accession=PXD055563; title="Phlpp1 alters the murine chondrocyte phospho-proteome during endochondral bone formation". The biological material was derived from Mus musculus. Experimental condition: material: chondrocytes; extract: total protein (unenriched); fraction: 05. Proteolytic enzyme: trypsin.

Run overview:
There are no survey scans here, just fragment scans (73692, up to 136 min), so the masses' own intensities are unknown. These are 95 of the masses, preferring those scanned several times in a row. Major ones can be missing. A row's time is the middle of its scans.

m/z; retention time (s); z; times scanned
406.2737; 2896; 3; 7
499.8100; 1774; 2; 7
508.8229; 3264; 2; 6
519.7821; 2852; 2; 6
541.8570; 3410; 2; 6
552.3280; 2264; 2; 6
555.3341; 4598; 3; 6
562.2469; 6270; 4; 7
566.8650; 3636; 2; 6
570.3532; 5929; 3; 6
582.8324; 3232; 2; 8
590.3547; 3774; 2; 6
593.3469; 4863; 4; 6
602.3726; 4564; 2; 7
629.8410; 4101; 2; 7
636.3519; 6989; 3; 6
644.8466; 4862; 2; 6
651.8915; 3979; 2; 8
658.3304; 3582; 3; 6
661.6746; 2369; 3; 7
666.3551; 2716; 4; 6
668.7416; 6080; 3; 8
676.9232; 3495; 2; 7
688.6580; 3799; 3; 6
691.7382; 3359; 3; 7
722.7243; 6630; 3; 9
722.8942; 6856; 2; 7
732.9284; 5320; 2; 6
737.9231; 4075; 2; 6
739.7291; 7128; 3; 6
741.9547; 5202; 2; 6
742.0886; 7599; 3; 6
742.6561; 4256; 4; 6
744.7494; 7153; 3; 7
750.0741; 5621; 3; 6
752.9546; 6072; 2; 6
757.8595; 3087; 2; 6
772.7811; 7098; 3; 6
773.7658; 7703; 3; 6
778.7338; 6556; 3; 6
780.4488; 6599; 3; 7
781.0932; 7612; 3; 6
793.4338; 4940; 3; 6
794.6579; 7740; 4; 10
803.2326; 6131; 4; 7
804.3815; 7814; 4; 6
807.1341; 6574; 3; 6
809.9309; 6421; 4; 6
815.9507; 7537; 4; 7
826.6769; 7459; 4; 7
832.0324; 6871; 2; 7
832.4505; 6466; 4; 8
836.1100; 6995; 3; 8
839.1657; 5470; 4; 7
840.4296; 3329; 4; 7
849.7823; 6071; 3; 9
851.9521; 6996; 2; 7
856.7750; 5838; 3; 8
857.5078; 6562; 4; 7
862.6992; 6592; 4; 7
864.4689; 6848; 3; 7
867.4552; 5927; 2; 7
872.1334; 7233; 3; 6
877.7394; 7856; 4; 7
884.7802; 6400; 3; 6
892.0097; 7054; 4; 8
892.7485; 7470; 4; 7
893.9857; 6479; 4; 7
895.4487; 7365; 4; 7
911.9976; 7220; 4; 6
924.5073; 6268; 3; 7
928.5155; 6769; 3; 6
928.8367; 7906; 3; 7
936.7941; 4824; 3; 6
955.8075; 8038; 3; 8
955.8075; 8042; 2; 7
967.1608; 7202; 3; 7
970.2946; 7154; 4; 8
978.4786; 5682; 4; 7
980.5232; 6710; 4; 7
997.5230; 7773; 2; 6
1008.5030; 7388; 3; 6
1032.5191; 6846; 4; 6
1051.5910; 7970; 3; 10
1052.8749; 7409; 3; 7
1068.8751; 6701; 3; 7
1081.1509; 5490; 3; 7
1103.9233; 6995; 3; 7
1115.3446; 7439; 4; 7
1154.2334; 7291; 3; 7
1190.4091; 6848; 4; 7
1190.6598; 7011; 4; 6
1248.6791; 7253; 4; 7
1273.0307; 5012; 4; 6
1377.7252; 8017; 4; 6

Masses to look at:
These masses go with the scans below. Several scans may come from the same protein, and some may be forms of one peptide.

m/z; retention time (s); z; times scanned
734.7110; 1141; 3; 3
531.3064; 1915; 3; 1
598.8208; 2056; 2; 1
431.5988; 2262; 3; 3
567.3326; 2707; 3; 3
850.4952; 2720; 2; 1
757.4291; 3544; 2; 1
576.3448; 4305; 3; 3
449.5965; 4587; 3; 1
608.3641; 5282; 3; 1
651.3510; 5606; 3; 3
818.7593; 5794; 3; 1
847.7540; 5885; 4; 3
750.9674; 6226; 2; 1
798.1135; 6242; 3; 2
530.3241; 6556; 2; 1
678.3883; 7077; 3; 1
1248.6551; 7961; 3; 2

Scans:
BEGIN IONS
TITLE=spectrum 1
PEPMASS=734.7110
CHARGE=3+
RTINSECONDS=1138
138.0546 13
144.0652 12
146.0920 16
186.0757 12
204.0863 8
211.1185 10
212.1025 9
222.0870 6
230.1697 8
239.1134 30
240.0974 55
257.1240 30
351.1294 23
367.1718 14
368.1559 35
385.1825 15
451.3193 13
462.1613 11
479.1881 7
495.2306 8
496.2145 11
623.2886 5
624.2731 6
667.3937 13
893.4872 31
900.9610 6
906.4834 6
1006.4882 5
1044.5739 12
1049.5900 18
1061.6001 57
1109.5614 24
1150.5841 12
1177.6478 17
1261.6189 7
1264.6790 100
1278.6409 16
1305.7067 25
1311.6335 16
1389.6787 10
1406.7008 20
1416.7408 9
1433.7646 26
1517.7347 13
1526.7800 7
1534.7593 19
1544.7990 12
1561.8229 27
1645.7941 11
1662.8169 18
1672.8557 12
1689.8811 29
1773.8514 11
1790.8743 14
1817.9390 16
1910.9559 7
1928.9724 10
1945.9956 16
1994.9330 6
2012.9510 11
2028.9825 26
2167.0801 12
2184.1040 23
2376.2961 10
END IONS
Labelled peaks: 239.1134 -> b2-H2O, 240.0974 -> b2-NH3, 257.1240 -> b2, 367.1718 -> b3-H2O, 368.1559 -> b3-NH3, 385.1825 -> b3, 451.3193 -> y1, 495.2306 -> b4-H2O, 496.2145 -> b4-NH3, 623.2886 -> b5-H2O, 624.2731 -> b5-NH3, 667.3937 -> y3, 893.4872 -> y5, 900.9610 -> y12-NH3^2+, 1049.5900 -> y6, 1177.6478 -> y7, 1305.7067 -> y8, 1416.7408 -> y9-NH3, 1433.7646 -> y9, 1544.7990 -> y10-NH3, 1561.8229 -> y10, 1672.8557 -> y11-NH3, 1689.8811 -> y11, 1817.9390 -> y12, 1928.9724 -> y13-NH3, 1945.9956 -> y13
Call: QQQQQQQQQRPESEK(tmtpro) (almost certain, 99%)

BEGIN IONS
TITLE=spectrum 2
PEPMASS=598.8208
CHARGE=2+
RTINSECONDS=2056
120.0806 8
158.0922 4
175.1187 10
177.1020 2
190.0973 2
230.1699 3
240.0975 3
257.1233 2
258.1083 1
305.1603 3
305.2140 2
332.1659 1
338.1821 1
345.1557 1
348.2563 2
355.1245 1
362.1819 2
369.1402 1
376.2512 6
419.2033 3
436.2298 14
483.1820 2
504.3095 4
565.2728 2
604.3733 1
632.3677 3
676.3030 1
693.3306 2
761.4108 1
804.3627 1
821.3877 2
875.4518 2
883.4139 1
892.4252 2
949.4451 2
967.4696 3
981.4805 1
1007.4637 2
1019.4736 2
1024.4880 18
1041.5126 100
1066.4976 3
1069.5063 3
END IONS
Labelled peaks: 120.0806 -> immonium F, 158.0922 -> y1-NH3, 175.1187 -> y1, 305.1603 -> y2-NH3, 305.2140 -> whole tag, 348.2563 -> a1, 362.1819 -> y3-NH3, 376.2512 -> b1, 419.2033 -> y4-NH3, 436.2298 -> y4, 504.3095 -> b2, 565.2728 -> y5, 604.3733 -> a3, 632.3677 -> b3, 676.3030 -> y6-NH3, 693.3306 -> y6, 761.4108 -> b4, 804.3627 -> y7-NH3, 821.3877 -> y7, 875.4518 -> b6
Call: (tmtpro)-AQQEGGFR (almost certain, 99%)

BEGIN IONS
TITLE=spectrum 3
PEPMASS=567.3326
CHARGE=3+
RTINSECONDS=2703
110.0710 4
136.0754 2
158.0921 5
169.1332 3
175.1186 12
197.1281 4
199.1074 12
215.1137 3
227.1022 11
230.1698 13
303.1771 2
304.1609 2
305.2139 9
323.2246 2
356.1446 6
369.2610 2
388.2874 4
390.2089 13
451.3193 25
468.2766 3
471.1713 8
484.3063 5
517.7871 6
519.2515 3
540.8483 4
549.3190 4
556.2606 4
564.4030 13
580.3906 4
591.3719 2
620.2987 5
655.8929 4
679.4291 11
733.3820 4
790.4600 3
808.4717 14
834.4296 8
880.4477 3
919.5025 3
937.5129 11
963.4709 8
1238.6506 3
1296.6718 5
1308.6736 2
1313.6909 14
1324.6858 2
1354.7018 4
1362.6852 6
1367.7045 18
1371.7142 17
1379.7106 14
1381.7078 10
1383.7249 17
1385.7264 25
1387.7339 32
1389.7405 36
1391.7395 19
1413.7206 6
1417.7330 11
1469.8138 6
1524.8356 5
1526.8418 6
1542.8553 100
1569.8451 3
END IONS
Labelled peaks: 158.0921 -> y1-NH3, 175.1186 -> y1, 215.1137 -> y2-NH3, 303.1771 -> y3, 305.2139 -> whole tag, 369.2610 -> b1^2+, 390.2089 -> y4, 484.3063 -> b3^2+, 519.2515 -> y5, 540.8483 -> b4^2+, 591.3719 -> b5^2+, 620.2987 -> y6, 655.8929 -> b6^2+, 733.3820 -> y7, 834.4296 -> y8, 963.4709 -> y9
Call: (tmtpro)-K(tmtpro)ETITESAGR (highly likely, 90%)

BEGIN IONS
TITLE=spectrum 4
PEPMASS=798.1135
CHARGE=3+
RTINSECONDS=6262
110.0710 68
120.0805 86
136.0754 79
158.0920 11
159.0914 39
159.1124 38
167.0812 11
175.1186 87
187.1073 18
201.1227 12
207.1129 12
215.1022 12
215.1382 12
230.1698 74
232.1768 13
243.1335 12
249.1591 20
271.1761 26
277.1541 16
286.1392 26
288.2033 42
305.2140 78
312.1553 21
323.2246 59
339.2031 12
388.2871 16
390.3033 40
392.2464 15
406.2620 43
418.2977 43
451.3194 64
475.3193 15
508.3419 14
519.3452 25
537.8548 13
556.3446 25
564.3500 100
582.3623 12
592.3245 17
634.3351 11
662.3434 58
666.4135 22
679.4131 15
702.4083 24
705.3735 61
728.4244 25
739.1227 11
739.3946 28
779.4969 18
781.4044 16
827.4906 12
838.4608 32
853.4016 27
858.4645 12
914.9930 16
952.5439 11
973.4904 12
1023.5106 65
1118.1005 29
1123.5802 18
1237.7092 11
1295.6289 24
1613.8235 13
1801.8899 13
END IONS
Labelled peaks: 120.0805 -> immonium F, 136.0754 -> immonium Y, 158.0920 -> y1-NH3, 175.1186 -> y1, 271.1761 -> y2-NH3, 288.2033 -> y2, 305.2140 -> whole tag, 390.3033 -> a1, 418.2977 -> b1, 519.3452 -> b2, 556.3446 -> y6^2+, 564.3500 -> y4, 662.3434 -> y5-NH3, 666.4135 -> b3, 779.4969 -> b4, 914.9930 -> b10^2+, 1613.8235 -> y10
Call: (tmtpro)-LTFLEEEDK(tmtpro)DLYIR (almost certain, 99%)

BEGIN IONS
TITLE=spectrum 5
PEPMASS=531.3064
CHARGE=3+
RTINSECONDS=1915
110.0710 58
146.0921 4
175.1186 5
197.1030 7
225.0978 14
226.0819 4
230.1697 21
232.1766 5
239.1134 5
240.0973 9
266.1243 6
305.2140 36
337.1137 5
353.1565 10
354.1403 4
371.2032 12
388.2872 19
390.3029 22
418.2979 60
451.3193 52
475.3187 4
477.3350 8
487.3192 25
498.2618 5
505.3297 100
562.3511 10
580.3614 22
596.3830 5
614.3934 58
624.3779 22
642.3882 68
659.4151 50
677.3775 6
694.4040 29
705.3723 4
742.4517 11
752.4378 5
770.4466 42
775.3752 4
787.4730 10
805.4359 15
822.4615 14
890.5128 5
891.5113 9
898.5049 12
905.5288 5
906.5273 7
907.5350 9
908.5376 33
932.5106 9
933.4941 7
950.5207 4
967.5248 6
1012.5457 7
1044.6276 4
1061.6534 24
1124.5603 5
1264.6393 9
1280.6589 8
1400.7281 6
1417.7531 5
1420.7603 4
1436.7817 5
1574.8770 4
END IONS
Labelled peaks: 110.0710 -> immonium H, 197.1030 -> internal SH-CO, 225.0978 -> internal SH, 266.1243 -> internal HQ, 305.2140 -> whole tag, 353.1565 -> internal SHQ, 390.3029 -> a1, 418.2979 -> b1, 451.3193 -> y1, 477.3350 -> a2, 487.3192 -> b2-H2O, 498.2618 -> b6-NH3^2+, 505.3297 -> b2, 562.3511 -> y2-H2O, 580.3614 -> y2, 614.3934 -> a3, 624.3779 -> b3-H2O, 642.3882 -> b3, 677.3775 -> y3-NH3, 694.4040 -> y3, 742.4517 -> a4, 752.4378 -> b4-H2O, 770.4466 -> b4, 805.4359 -> y4-NH3, 822.4615 -> y4, 898.5049 -> b5, 932.5106 -> y5-H2O, 933.4941 -> y5-NH3, 950.5207 -> y5, 1012.5457 -> b6, 1124.5603 -> b7-NH3
Call: (tmtpro)-ISHQQNEK(tmtpro) (almost certain, 99%)

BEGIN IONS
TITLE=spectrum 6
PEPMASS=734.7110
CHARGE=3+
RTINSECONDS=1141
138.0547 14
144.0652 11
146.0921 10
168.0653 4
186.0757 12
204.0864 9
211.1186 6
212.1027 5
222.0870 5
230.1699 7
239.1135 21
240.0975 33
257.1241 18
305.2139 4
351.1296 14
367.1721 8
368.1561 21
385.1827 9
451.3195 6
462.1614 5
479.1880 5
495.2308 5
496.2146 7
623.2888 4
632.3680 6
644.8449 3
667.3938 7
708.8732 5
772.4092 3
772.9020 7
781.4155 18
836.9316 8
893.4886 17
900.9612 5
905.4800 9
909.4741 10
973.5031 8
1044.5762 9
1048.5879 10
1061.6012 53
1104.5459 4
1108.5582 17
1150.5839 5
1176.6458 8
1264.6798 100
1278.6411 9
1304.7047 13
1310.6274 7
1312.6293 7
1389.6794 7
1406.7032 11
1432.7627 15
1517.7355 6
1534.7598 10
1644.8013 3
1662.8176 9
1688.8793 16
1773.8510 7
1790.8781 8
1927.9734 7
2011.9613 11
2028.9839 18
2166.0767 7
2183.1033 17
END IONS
The same precursor as scan 1 and at about the same time. Shared peaks include that scan's b2, b3, y1, y3 and y5.
Labelled peaks: 239.1135 -> b2-H2O, 240.0975 -> b2-NH3, 257.1241 -> b2, 305.2139 -> whole tag, 367.1721 -> b3-H2O, 368.1561 -> b3-NH3, 385.1827 -> b3, 451.3195 -> y1, 495.2308 -> b4-H2O, 496.2146 -> b4-NH3, 623.2888 -> b5-H2O, 644.8449 -> y8-NH3^2+, 667.3938 -> y3, 708.8732 -> y9-NH3^2+, 772.4092 -> y10-H2O^2+, 772.9020 -> y10-NH3^2+, 781.4155 -> y10^2+, 836.9316 -> y11-NH3^2+, 893.4886 -> y5, 900.9612 -> y12-NH3^2+, 909.4741 -> y12^2+, 973.5031 -> y13^2+, 1927.9734 -> y13-H2O
Call: QQQQQQQQQRPESEK(tmtpro) (almost certain, 99%)

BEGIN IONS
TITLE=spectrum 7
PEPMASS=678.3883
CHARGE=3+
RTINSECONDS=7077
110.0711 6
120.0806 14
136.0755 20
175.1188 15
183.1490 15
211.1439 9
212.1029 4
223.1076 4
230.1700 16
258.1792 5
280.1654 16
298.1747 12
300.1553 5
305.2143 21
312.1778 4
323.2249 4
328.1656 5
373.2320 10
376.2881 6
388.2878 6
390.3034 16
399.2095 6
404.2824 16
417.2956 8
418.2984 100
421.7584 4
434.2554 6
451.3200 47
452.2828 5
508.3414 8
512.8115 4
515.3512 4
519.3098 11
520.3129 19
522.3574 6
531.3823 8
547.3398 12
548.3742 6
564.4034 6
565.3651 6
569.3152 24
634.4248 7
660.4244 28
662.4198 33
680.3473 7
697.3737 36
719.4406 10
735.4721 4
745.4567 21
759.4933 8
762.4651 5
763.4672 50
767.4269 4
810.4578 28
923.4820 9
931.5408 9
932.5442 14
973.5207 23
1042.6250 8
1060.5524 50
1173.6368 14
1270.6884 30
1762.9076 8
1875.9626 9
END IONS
Labelled peaks: 110.0711 -> immonium H, 120.0806 -> immonium F, 136.0755 -> immonium Y, 175.1188 -> y1, 183.1490 -> internal PL-CO, 211.1439 -> internal PL, 280.1654 -> internal PLS-H2O, 298.1747 -> internal PLS, 305.2143 -> whole tag, 312.1778 -> y2, 390.3034 -> a1, 399.2095 -> y3, 418.2984 -> b1, 515.3512 -> b2, 569.3152 -> y5, 634.4248 -> a3, 662.4198 -> b3, 680.3473 -> y6-NH3, 697.3737 -> y6, 735.4721 -> a4, 745.4567 -> b4-H2O, 763.4672 -> b4, 810.4578 -> y7, 973.5207 -> y8, 1042.6250 -> b7-H2O, 1060.5524 -> y9, 1173.6368 -> y10, 1270.6884 -> y11
Call: (tmtpro)-LPFTPLSYIQGLSHR (almost certain, 99%)

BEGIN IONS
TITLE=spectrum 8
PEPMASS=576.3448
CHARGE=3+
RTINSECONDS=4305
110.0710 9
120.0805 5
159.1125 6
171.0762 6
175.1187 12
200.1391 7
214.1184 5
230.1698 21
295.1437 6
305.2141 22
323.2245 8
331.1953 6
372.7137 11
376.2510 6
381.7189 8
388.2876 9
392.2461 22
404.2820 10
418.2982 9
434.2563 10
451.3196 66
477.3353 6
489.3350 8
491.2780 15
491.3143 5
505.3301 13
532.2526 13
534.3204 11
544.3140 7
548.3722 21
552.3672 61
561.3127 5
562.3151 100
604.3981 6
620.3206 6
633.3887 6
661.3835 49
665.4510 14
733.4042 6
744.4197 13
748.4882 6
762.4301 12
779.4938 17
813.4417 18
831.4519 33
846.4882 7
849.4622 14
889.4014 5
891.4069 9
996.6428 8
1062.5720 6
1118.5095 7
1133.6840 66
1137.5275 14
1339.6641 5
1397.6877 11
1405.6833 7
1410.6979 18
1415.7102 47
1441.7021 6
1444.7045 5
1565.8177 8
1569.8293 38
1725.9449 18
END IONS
Labelled peaks: 214.1184 -> internal VN, 305.2141 -> whole tag, 434.2563 -> b1, 451.3196 -> y1, 491.2780 -> b2, 534.3204 -> a3, 552.3672 -> y2, 562.3151 -> b3, 633.3887 -> a4, 661.3835 -> b4, 665.4510 -> y3, 744.4197 -> b5-H2O, 762.4301 -> b5, 779.4938 -> y4, 831.4519 -> b6-H2O, 849.4622 -> b6, 1062.5720 -> b8
Call: (tmtpro)-EGAVTSVNLTK(tmtpro) (almost certain, 99%)

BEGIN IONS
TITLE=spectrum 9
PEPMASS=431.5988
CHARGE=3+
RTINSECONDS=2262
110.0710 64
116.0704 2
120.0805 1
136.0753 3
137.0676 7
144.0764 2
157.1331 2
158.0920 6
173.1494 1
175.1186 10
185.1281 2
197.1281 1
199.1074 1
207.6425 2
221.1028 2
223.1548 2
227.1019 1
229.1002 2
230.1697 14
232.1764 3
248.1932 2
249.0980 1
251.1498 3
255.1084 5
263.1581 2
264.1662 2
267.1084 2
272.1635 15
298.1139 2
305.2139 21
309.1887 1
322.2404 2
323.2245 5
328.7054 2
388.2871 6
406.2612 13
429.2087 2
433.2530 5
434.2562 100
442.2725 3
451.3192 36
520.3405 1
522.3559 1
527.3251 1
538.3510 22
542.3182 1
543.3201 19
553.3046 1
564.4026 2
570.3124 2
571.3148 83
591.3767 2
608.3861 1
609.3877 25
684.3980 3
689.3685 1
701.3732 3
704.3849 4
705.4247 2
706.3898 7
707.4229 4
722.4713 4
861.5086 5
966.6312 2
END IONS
Labelled peaks: -
Call: unassigned

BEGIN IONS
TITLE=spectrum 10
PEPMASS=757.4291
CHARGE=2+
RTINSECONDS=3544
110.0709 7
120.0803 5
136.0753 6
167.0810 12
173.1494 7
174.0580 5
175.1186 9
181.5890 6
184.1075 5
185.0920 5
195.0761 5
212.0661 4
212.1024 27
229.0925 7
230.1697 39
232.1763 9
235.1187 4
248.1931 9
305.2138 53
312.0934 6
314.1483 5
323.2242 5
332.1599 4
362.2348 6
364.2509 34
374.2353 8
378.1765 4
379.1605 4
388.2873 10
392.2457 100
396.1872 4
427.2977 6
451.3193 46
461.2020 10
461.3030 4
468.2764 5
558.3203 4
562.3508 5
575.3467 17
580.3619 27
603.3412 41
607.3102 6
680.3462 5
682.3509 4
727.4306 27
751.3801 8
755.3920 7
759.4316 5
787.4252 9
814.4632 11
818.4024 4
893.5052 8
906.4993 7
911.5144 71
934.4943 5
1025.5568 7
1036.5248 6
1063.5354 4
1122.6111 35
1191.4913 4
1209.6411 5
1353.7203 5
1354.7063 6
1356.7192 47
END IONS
Labelled peaks: 120.0803 -> immonium F, 167.0810 -> internal PS-H2O, 184.1075 -> internal PN-CO, 185.0920 -> internal PS, 212.1024 -> internal PN, 305.2138 -> whole tag, 314.1483 -> internal PSF-H2O, 332.1599 -> internal PSF, 364.2509 -> a1, 392.2457 -> b1, 396.1872 -> internal PNPS, 451.3193 -> y1, 461.2020 -> internal PSFE, 461.3030 -> a2, 562.3508 -> y2-H2O, 575.3467 -> a3, 580.3619 -> y2, 603.3412 -> b3, 727.4306 -> y3, 759.4316 -> a5, 787.4252 -> b5, 814.4632 -> y4, 893.5052 -> y5-H2O, 906.4993 -> a6, 911.5144 -> y5, 934.4943 -> b6, 1025.5568 -> y6, 1063.5354 -> b7, 1122.6111 -> y7
Call: (tmtpro)-SPNPSFEK(tmtpro) (almost certain, 99%)

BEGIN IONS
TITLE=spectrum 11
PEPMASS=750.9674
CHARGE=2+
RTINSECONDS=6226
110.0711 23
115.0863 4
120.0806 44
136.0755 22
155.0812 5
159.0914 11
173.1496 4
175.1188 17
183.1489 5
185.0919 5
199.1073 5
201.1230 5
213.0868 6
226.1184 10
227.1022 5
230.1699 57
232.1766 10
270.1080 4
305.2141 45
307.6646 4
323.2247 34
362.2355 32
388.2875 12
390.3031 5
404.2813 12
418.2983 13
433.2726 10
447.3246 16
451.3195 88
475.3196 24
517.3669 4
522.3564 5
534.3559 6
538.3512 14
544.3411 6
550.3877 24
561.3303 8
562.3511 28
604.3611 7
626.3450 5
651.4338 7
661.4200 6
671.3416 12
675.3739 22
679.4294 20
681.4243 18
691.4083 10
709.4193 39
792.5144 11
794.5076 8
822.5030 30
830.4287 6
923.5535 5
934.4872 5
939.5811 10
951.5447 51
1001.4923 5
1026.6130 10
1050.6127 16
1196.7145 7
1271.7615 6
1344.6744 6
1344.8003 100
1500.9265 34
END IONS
Labelled peaks: 120.0806 -> immonium F, 201.1230 -> internal LS, 305.2141 -> whole tag, 362.2355 -> b1, 447.3246 -> a2, 451.3195 -> y1, 475.3196 -> b2, 534.3559 -> a3, 544.3411 -> b3-H2O, 550.3877 -> y2, 562.3511 -> b3, 661.4200 -> y3-H2O, 679.4294 -> y3, 681.4243 -> a4, 691.4083 -> b4-H2O, 709.4193 -> b4, 792.5144 -> y4, 794.5076 -> a5, 822.5030 -> b5, 923.5535 -> a6, 939.5811 -> y5, 951.5447 -> b6, 1026.6130 -> y6, 1050.6127 -> b7, 1500.9265 -> p
Call: (tmtpro)-GLSFLEVK(tmtpro) (almost certain, 99%)

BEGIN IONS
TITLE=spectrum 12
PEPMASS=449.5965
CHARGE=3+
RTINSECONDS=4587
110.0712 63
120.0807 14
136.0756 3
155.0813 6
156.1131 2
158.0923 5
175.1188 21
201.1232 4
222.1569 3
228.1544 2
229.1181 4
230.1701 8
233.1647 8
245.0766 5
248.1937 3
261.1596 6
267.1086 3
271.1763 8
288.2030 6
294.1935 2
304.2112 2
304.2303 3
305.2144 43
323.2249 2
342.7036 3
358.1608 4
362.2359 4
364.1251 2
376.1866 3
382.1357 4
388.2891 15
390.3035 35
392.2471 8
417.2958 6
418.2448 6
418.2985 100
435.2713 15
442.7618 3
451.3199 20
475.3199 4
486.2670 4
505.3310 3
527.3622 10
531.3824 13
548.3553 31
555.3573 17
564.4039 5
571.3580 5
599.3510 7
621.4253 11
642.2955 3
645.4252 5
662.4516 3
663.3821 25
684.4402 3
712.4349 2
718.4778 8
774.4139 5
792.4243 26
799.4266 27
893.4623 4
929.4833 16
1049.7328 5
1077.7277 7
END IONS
Labelled peaks: 110.0712 -> immonium H, 120.0807 -> immonium F, 158.0923 -> y1-NH3, 175.1188 -> y1, 201.1232 -> internal DI-CO, 229.1181 -> internal DI, 233.1647 -> internal IF-CO, 245.0766 -> internal ED, 261.1596 -> internal IF, 267.1086 -> internal HE, 271.1763 -> y2-NH3, 288.2030 -> y2, 305.2144 -> whole tag, 342.7036 -> b3^2+, 358.1608 -> internal EDI, 364.1251 -> internal HED-H2O, 376.1866 -> internal DIF, 382.1357 -> internal HED, 390.3035 -> a1, 418.2448 -> y3-NH3, 418.2985 -> b1, 435.2713 -> y3, 527.3622 -> a2, 548.3553 -> y4, 555.3573 -> b2, 663.3821 -> y5, 774.4139 -> y6-H2O, 792.4243 -> y6, 799.4266 -> b4, 929.4833 -> y7
Call: (tmtpro)-LHEDIFLR (almost certain, 99%)

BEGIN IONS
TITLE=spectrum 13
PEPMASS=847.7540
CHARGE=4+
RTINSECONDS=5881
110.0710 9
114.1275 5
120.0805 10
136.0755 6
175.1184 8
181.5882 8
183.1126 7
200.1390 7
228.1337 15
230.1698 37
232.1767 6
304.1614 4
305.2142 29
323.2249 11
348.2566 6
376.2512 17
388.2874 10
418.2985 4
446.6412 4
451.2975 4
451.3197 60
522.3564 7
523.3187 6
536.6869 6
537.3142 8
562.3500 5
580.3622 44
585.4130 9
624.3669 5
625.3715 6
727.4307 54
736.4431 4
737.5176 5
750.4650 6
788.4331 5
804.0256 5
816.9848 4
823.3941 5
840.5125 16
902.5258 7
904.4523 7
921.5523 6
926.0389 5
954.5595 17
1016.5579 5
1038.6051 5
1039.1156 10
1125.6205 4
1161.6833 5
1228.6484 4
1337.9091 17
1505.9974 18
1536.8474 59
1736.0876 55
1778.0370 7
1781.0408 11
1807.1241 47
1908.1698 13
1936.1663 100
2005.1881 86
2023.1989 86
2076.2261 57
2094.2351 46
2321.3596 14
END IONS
Labelled peaks: 120.0805 -> immonium F, 200.1390 -> internal LN-CO, 228.1337 -> internal LN, 305.2142 -> whole tag, 446.6412 -> b4^3+, 451.3197 -> y1, 562.3500 -> y2-H2O, 580.3622 -> y2, 585.4130 -> b2^2+, 727.4307 -> y3, 736.4431 -> b13^3+, 737.5176 -> b1, 804.0256 -> b7^2+, 840.5125 -> y4, 954.5595 -> y5, 1039.1156 -> b12-NH3^2+, 1337.9091 -> b4, 1505.9974 -> b6, 1736.0876 -> b8, 1807.1241 -> b9, 1908.1698 -> a10, 1936.1663 -> b10, 2005.1881 -> b11-H2O, 2023.1989 -> b11, 2076.2261 -> b12-H2O, 2094.2351 -> b12, 2321.3596 -> b14
Call: (tmtpro)-K(tmtpro)K(tmtpro)PAPATEAESALNLNLFEK(tmtpro) (almost certain, 99%)

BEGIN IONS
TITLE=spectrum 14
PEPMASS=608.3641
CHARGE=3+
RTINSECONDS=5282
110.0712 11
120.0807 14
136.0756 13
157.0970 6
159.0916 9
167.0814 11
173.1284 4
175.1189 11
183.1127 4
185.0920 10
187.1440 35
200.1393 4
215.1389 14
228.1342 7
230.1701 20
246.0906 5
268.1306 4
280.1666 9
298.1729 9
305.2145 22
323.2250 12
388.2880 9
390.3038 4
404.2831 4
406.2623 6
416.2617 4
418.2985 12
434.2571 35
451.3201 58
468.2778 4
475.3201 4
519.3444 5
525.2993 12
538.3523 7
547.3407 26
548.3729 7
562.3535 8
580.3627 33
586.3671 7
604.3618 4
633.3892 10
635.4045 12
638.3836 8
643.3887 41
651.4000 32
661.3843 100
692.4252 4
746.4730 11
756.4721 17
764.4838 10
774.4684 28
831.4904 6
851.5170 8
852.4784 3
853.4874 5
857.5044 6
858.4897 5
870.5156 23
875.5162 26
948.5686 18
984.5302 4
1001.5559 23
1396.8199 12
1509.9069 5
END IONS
Labelled peaks: 157.0970 -> internal PS-CO, 167.0814 -> internal PS-H2O, 185.0920 -> internal PS, 187.1440 -> internal IT-CO, 200.1393 -> internal IN-CO, 215.1389 -> internal IT, 228.1342 -> internal IN, 305.2145 -> whole tag, 406.2623 -> a1, 434.2571 -> b1, 451.3201 -> y1, 519.3444 -> a2, 547.3407 -> b2, 562.3535 -> y2-H2O, 580.3627 -> y2, 633.3892 -> a3, 651.4000 -> y3, 661.3843 -> b3, 746.4730 -> y4-H2O, 764.4838 -> y4, 774.4684 -> b4, 851.5170 -> y5, 857.5044 -> b5-H2O, 858.4897 -> b5-NH3, 875.5162 -> b5, 948.5686 -> y6
Call: (tmtpro)-EINITPSLAEK(tmtpro) (almost certain, 99%)

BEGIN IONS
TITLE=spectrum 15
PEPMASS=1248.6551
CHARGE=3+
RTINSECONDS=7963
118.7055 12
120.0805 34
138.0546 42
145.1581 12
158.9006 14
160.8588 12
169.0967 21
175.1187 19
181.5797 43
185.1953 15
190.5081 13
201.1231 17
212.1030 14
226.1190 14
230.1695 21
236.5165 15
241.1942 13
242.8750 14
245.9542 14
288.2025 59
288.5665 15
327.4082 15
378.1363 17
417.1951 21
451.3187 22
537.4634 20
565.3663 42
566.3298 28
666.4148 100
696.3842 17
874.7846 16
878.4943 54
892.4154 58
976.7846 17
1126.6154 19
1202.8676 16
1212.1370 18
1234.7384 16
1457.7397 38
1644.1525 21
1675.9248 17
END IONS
Labelled peaks: 120.0805 -> immonium F, 169.0967 -> internal PA, 175.1187 -> y1, 201.1231 -> internal SL, 212.1030 -> internal PN, 226.1190 -> internal PAG, 288.2025 -> y2, 417.1951 -> internal TSLD, 565.3663 -> b2, 566.3298 -> internal PAGINI, 666.4148 -> b3, 878.4943 -> b5, 892.4154 -> y7, 1126.6154 -> b7, 1457.7397 -> y13
Call: (tmtpro)-FLTPDFTSLDVLTFAGSGIPAGINIPNYDDLR (highly likely, 90%)

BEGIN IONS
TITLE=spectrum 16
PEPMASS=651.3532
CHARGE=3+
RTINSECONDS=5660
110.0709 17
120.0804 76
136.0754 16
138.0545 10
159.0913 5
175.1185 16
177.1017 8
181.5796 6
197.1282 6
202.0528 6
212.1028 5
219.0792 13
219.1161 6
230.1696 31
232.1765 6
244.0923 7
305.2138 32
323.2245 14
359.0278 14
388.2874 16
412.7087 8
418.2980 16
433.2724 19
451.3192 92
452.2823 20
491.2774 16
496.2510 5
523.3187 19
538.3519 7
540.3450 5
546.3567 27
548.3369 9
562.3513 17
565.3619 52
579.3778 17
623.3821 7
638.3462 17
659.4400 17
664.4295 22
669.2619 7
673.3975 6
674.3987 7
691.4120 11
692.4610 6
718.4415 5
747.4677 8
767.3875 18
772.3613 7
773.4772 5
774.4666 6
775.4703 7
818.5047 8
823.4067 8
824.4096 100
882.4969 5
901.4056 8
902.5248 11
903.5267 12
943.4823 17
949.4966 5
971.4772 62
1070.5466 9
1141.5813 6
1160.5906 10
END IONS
Labelled peaks: 120.0804 -> immonium F, 219.0792 -> internal AM(ox), 305.2138 -> whole tag, 451.3192 -> y1, 491.2774 -> b2, 548.3369 -> y2-NH3, 565.3619 -> y2, 638.3462 -> b3, 664.4295 -> y3, 747.4677 -> y4-CH4SO, 767.3875 -> b4, 818.5047 -> y5-CH4SO, 824.4096 -> b5, 882.4969 -> y5, 943.4823 -> a6, 971.4772 -> b6, 1070.5466 -> b7, 1141.5813 -> b8
Call: (tmtpro)-GEFEGFVAM(ox)VNK(tmtpro) (almost certain, 99%)

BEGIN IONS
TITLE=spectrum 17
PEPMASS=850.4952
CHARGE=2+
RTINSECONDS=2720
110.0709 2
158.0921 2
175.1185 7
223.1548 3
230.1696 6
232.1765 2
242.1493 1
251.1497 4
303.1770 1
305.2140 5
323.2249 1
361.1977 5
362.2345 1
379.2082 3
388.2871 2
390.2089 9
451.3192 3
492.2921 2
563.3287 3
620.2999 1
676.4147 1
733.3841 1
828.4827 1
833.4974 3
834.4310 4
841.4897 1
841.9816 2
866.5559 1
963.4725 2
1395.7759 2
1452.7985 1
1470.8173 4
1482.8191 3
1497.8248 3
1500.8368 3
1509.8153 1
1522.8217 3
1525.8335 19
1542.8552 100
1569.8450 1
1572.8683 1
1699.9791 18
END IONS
The same neutral mass as scan 3, in a different charge state and at about the same time. The peaks in common include that scan's y1, y3, y4, y6, y7, y8 and y9.
Labelled peaks: 158.0921 -> y1-NH3, 175.1185 -> y1, 303.1770 -> y3, 305.2140 -> whole tag, 390.2089 -> y4, 620.2999 -> y6, 733.3841 -> y7, 834.4310 -> y8, 841.4897 -> p-H2O^2+, 841.9816 -> p-NH3^2+, 866.5559 -> b2, 963.4725 -> y9, 1699.9791 -> p
Call: (tmtpro)-K(tmtpro)ETITESAGR (highly likely, 90%)

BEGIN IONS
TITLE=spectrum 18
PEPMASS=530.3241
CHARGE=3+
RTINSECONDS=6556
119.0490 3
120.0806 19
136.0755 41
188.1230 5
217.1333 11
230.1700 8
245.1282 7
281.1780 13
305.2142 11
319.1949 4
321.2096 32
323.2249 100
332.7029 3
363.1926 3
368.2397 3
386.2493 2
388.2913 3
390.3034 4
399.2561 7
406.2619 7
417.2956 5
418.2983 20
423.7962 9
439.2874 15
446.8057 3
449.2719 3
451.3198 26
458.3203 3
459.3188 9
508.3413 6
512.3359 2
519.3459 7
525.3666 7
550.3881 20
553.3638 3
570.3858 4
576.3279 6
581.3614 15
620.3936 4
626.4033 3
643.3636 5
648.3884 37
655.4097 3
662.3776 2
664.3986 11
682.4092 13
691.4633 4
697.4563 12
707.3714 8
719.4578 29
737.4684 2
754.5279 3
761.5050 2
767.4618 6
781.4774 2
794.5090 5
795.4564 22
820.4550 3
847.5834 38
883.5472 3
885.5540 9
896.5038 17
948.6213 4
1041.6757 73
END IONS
Labelled peaks: 120.0806 -> immonium F, 305.2142 -> whole tag, 406.2619 -> b1, 451.3198 -> y1, 519.3459 -> b2, 550.3881 -> y2, 620.3936 -> a3, 648.3884 -> b3, 697.4563 -> y3, 767.4618 -> a4, 794.5090 -> y4, 795.4564 -> b4
Call: (tmtpro)-TLEFPFVK(tmtpro) (almost certain, 99%)
Probable co-eluting peptide: (tmtpro)-AAEMLLFGK(tmtpro) [z=3] - 508.3413 -> y2, 576.3279 -> b3, 655.4097 -> y3, 707.3714 -> b4, 820.4550 -> b5

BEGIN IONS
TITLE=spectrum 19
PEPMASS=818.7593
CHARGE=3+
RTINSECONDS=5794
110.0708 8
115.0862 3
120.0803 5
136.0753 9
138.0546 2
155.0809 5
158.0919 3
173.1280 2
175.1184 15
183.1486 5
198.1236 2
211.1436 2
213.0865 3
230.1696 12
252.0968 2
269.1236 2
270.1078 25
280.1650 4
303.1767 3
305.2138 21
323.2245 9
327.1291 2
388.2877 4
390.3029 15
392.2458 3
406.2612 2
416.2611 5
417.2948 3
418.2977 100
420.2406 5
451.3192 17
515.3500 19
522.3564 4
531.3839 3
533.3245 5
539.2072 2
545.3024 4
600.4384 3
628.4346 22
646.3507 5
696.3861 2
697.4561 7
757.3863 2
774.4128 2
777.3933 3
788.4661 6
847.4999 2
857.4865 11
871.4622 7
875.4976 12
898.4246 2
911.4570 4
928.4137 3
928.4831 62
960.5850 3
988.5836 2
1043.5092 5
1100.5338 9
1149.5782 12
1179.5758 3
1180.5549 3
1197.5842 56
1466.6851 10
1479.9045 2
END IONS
Labelled peaks: 155.0809 -> internal PG, 158.0919 -> y1-NH3, 175.1184 -> y1, 183.1486 -> internal PL-CO, 211.1436 -> internal PL, 213.0865 -> internal DP, 270.1078 -> internal PGD, 303.1767 -> y2, 305.2138 -> whole tag, 327.1291 -> internal GDPG, 390.3029 -> a1, 416.2611 -> y3, 418.2977 -> b1, 515.3500 -> b2, 539.2072 -> internal PGDPGD, 545.3024 -> y4, 600.4384 -> a3, 628.4346 -> b3, 646.3507 -> y5, 757.3863 -> y6-NH3, 774.4128 -> y6, 788.4661 -> b4, 847.4999 -> a5, 857.4865 -> b5-H2O, 871.4622 -> y7, 875.4976 -> b5, 911.4570 -> y8-NH3, 928.4831 -> y8, 960.5850 -> a6, 988.5836 -> b6, 1043.5092 -> y9, 1100.5338 -> y10, 1179.5758 -> y11-H2O, 1180.5549 -> y11-NH3, 1197.5842 -> y11, 1466.6851 -> y14
Call: (tmtpro)-LPLC(cam)SLPGDPGDGPQTELQR (almost certain, 99%)

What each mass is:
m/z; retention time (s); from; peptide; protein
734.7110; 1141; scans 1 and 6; QQQQQQQQQRPESEK(tmtpro); Dhx29
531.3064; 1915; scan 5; (tmtpro)-ISHQQNEK(tmtpro); Dhx29
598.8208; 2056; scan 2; (tmtpro)-AQQEGGFR; Dhx29
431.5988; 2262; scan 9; not assigned; -
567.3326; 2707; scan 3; (tmtpro)-K(tmtpro)ETITESAGR; Tmco1
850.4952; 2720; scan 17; (tmtpro)-K(tmtpro)ETITESAGR; Tmco1
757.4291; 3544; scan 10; (tmtpro)-SPNPSFEK(tmtpro); Dhx29
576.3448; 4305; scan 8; (tmtpro)-EGAVTSVNLTK(tmtpro); Acy1
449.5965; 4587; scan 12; (tmtpro)-LHEDIFLR; Acy1
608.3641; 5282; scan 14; (tmtpro)-EINITPSLAEK(tmtpro); Smchd1
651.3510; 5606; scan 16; (tmtpro)-GEFEGFVAM(ox)VNK(tmtpro); Dpp3
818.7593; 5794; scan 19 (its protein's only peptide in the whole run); (tmtpro)-LPLC(cam)SLPGDPGDGPQTELQR; Atxn7l3b (rests on one peptide)
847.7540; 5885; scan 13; (tmtpro)-K(tmtpro)K(tmtpro)PAPATEAESALNLNLFEK(tmtpro); Dhx29
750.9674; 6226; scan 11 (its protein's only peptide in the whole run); (tmtpro)-GLSFLEVK(tmtpro); Ngdn (rests on one peptide)
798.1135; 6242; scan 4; (tmtpro)-LTFLEEEDK(tmtpro)DLYIR; Dpp3
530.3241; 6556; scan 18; (tmtpro)-TLEFPFVK(tmtpro); Smchd1
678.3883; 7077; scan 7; (tmtpro)-LPFTPLSYIQGLSHR; Tmco1
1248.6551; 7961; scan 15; (tmtpro)-FLTPDFTSLDVLTFAGSGIPAGINIPNYDDLR; Dpp3

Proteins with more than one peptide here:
- Scans 1, 2, 5, 6, 10 and 13: 5 peptides of ATP-dependent RNA helicase DHX29 (Dhx29, Q6PGC1). These scans cover residues 317-344, 392-399, 499-513 and 1147-1154 of its 1365 residues.
- Scans 3, 7 and 17: 2 peptides of Calcium load-activated calcium channel (Tmco1, Q921L3). These scans cover residues 54-63 and 117-131 of its 188 residues.
- Scans 4, 15 and 16: 3 peptides of Dipeptidyl peptidase 3 (Dpp3, Q99KK7). These scans cover residues 326-337, 368-399 and 424-437 of its 738 residues.
- Scans 8 and 12: 2 peptides of N-acyl-aliphatic-L-amino acid amidohydrolase (Acy1, A0A0R4J050). These scans cover residues 245-255 and 379-386 of its 408 residues.
- Scans 14 and 18: 2 peptides of Structural maintenance of chromosomes flexible hinge domain-containing protein 1 (Smchd1, Q6P5D8). These scans cover residues 1081-1091 and 1561-1568 of its 2007 residues.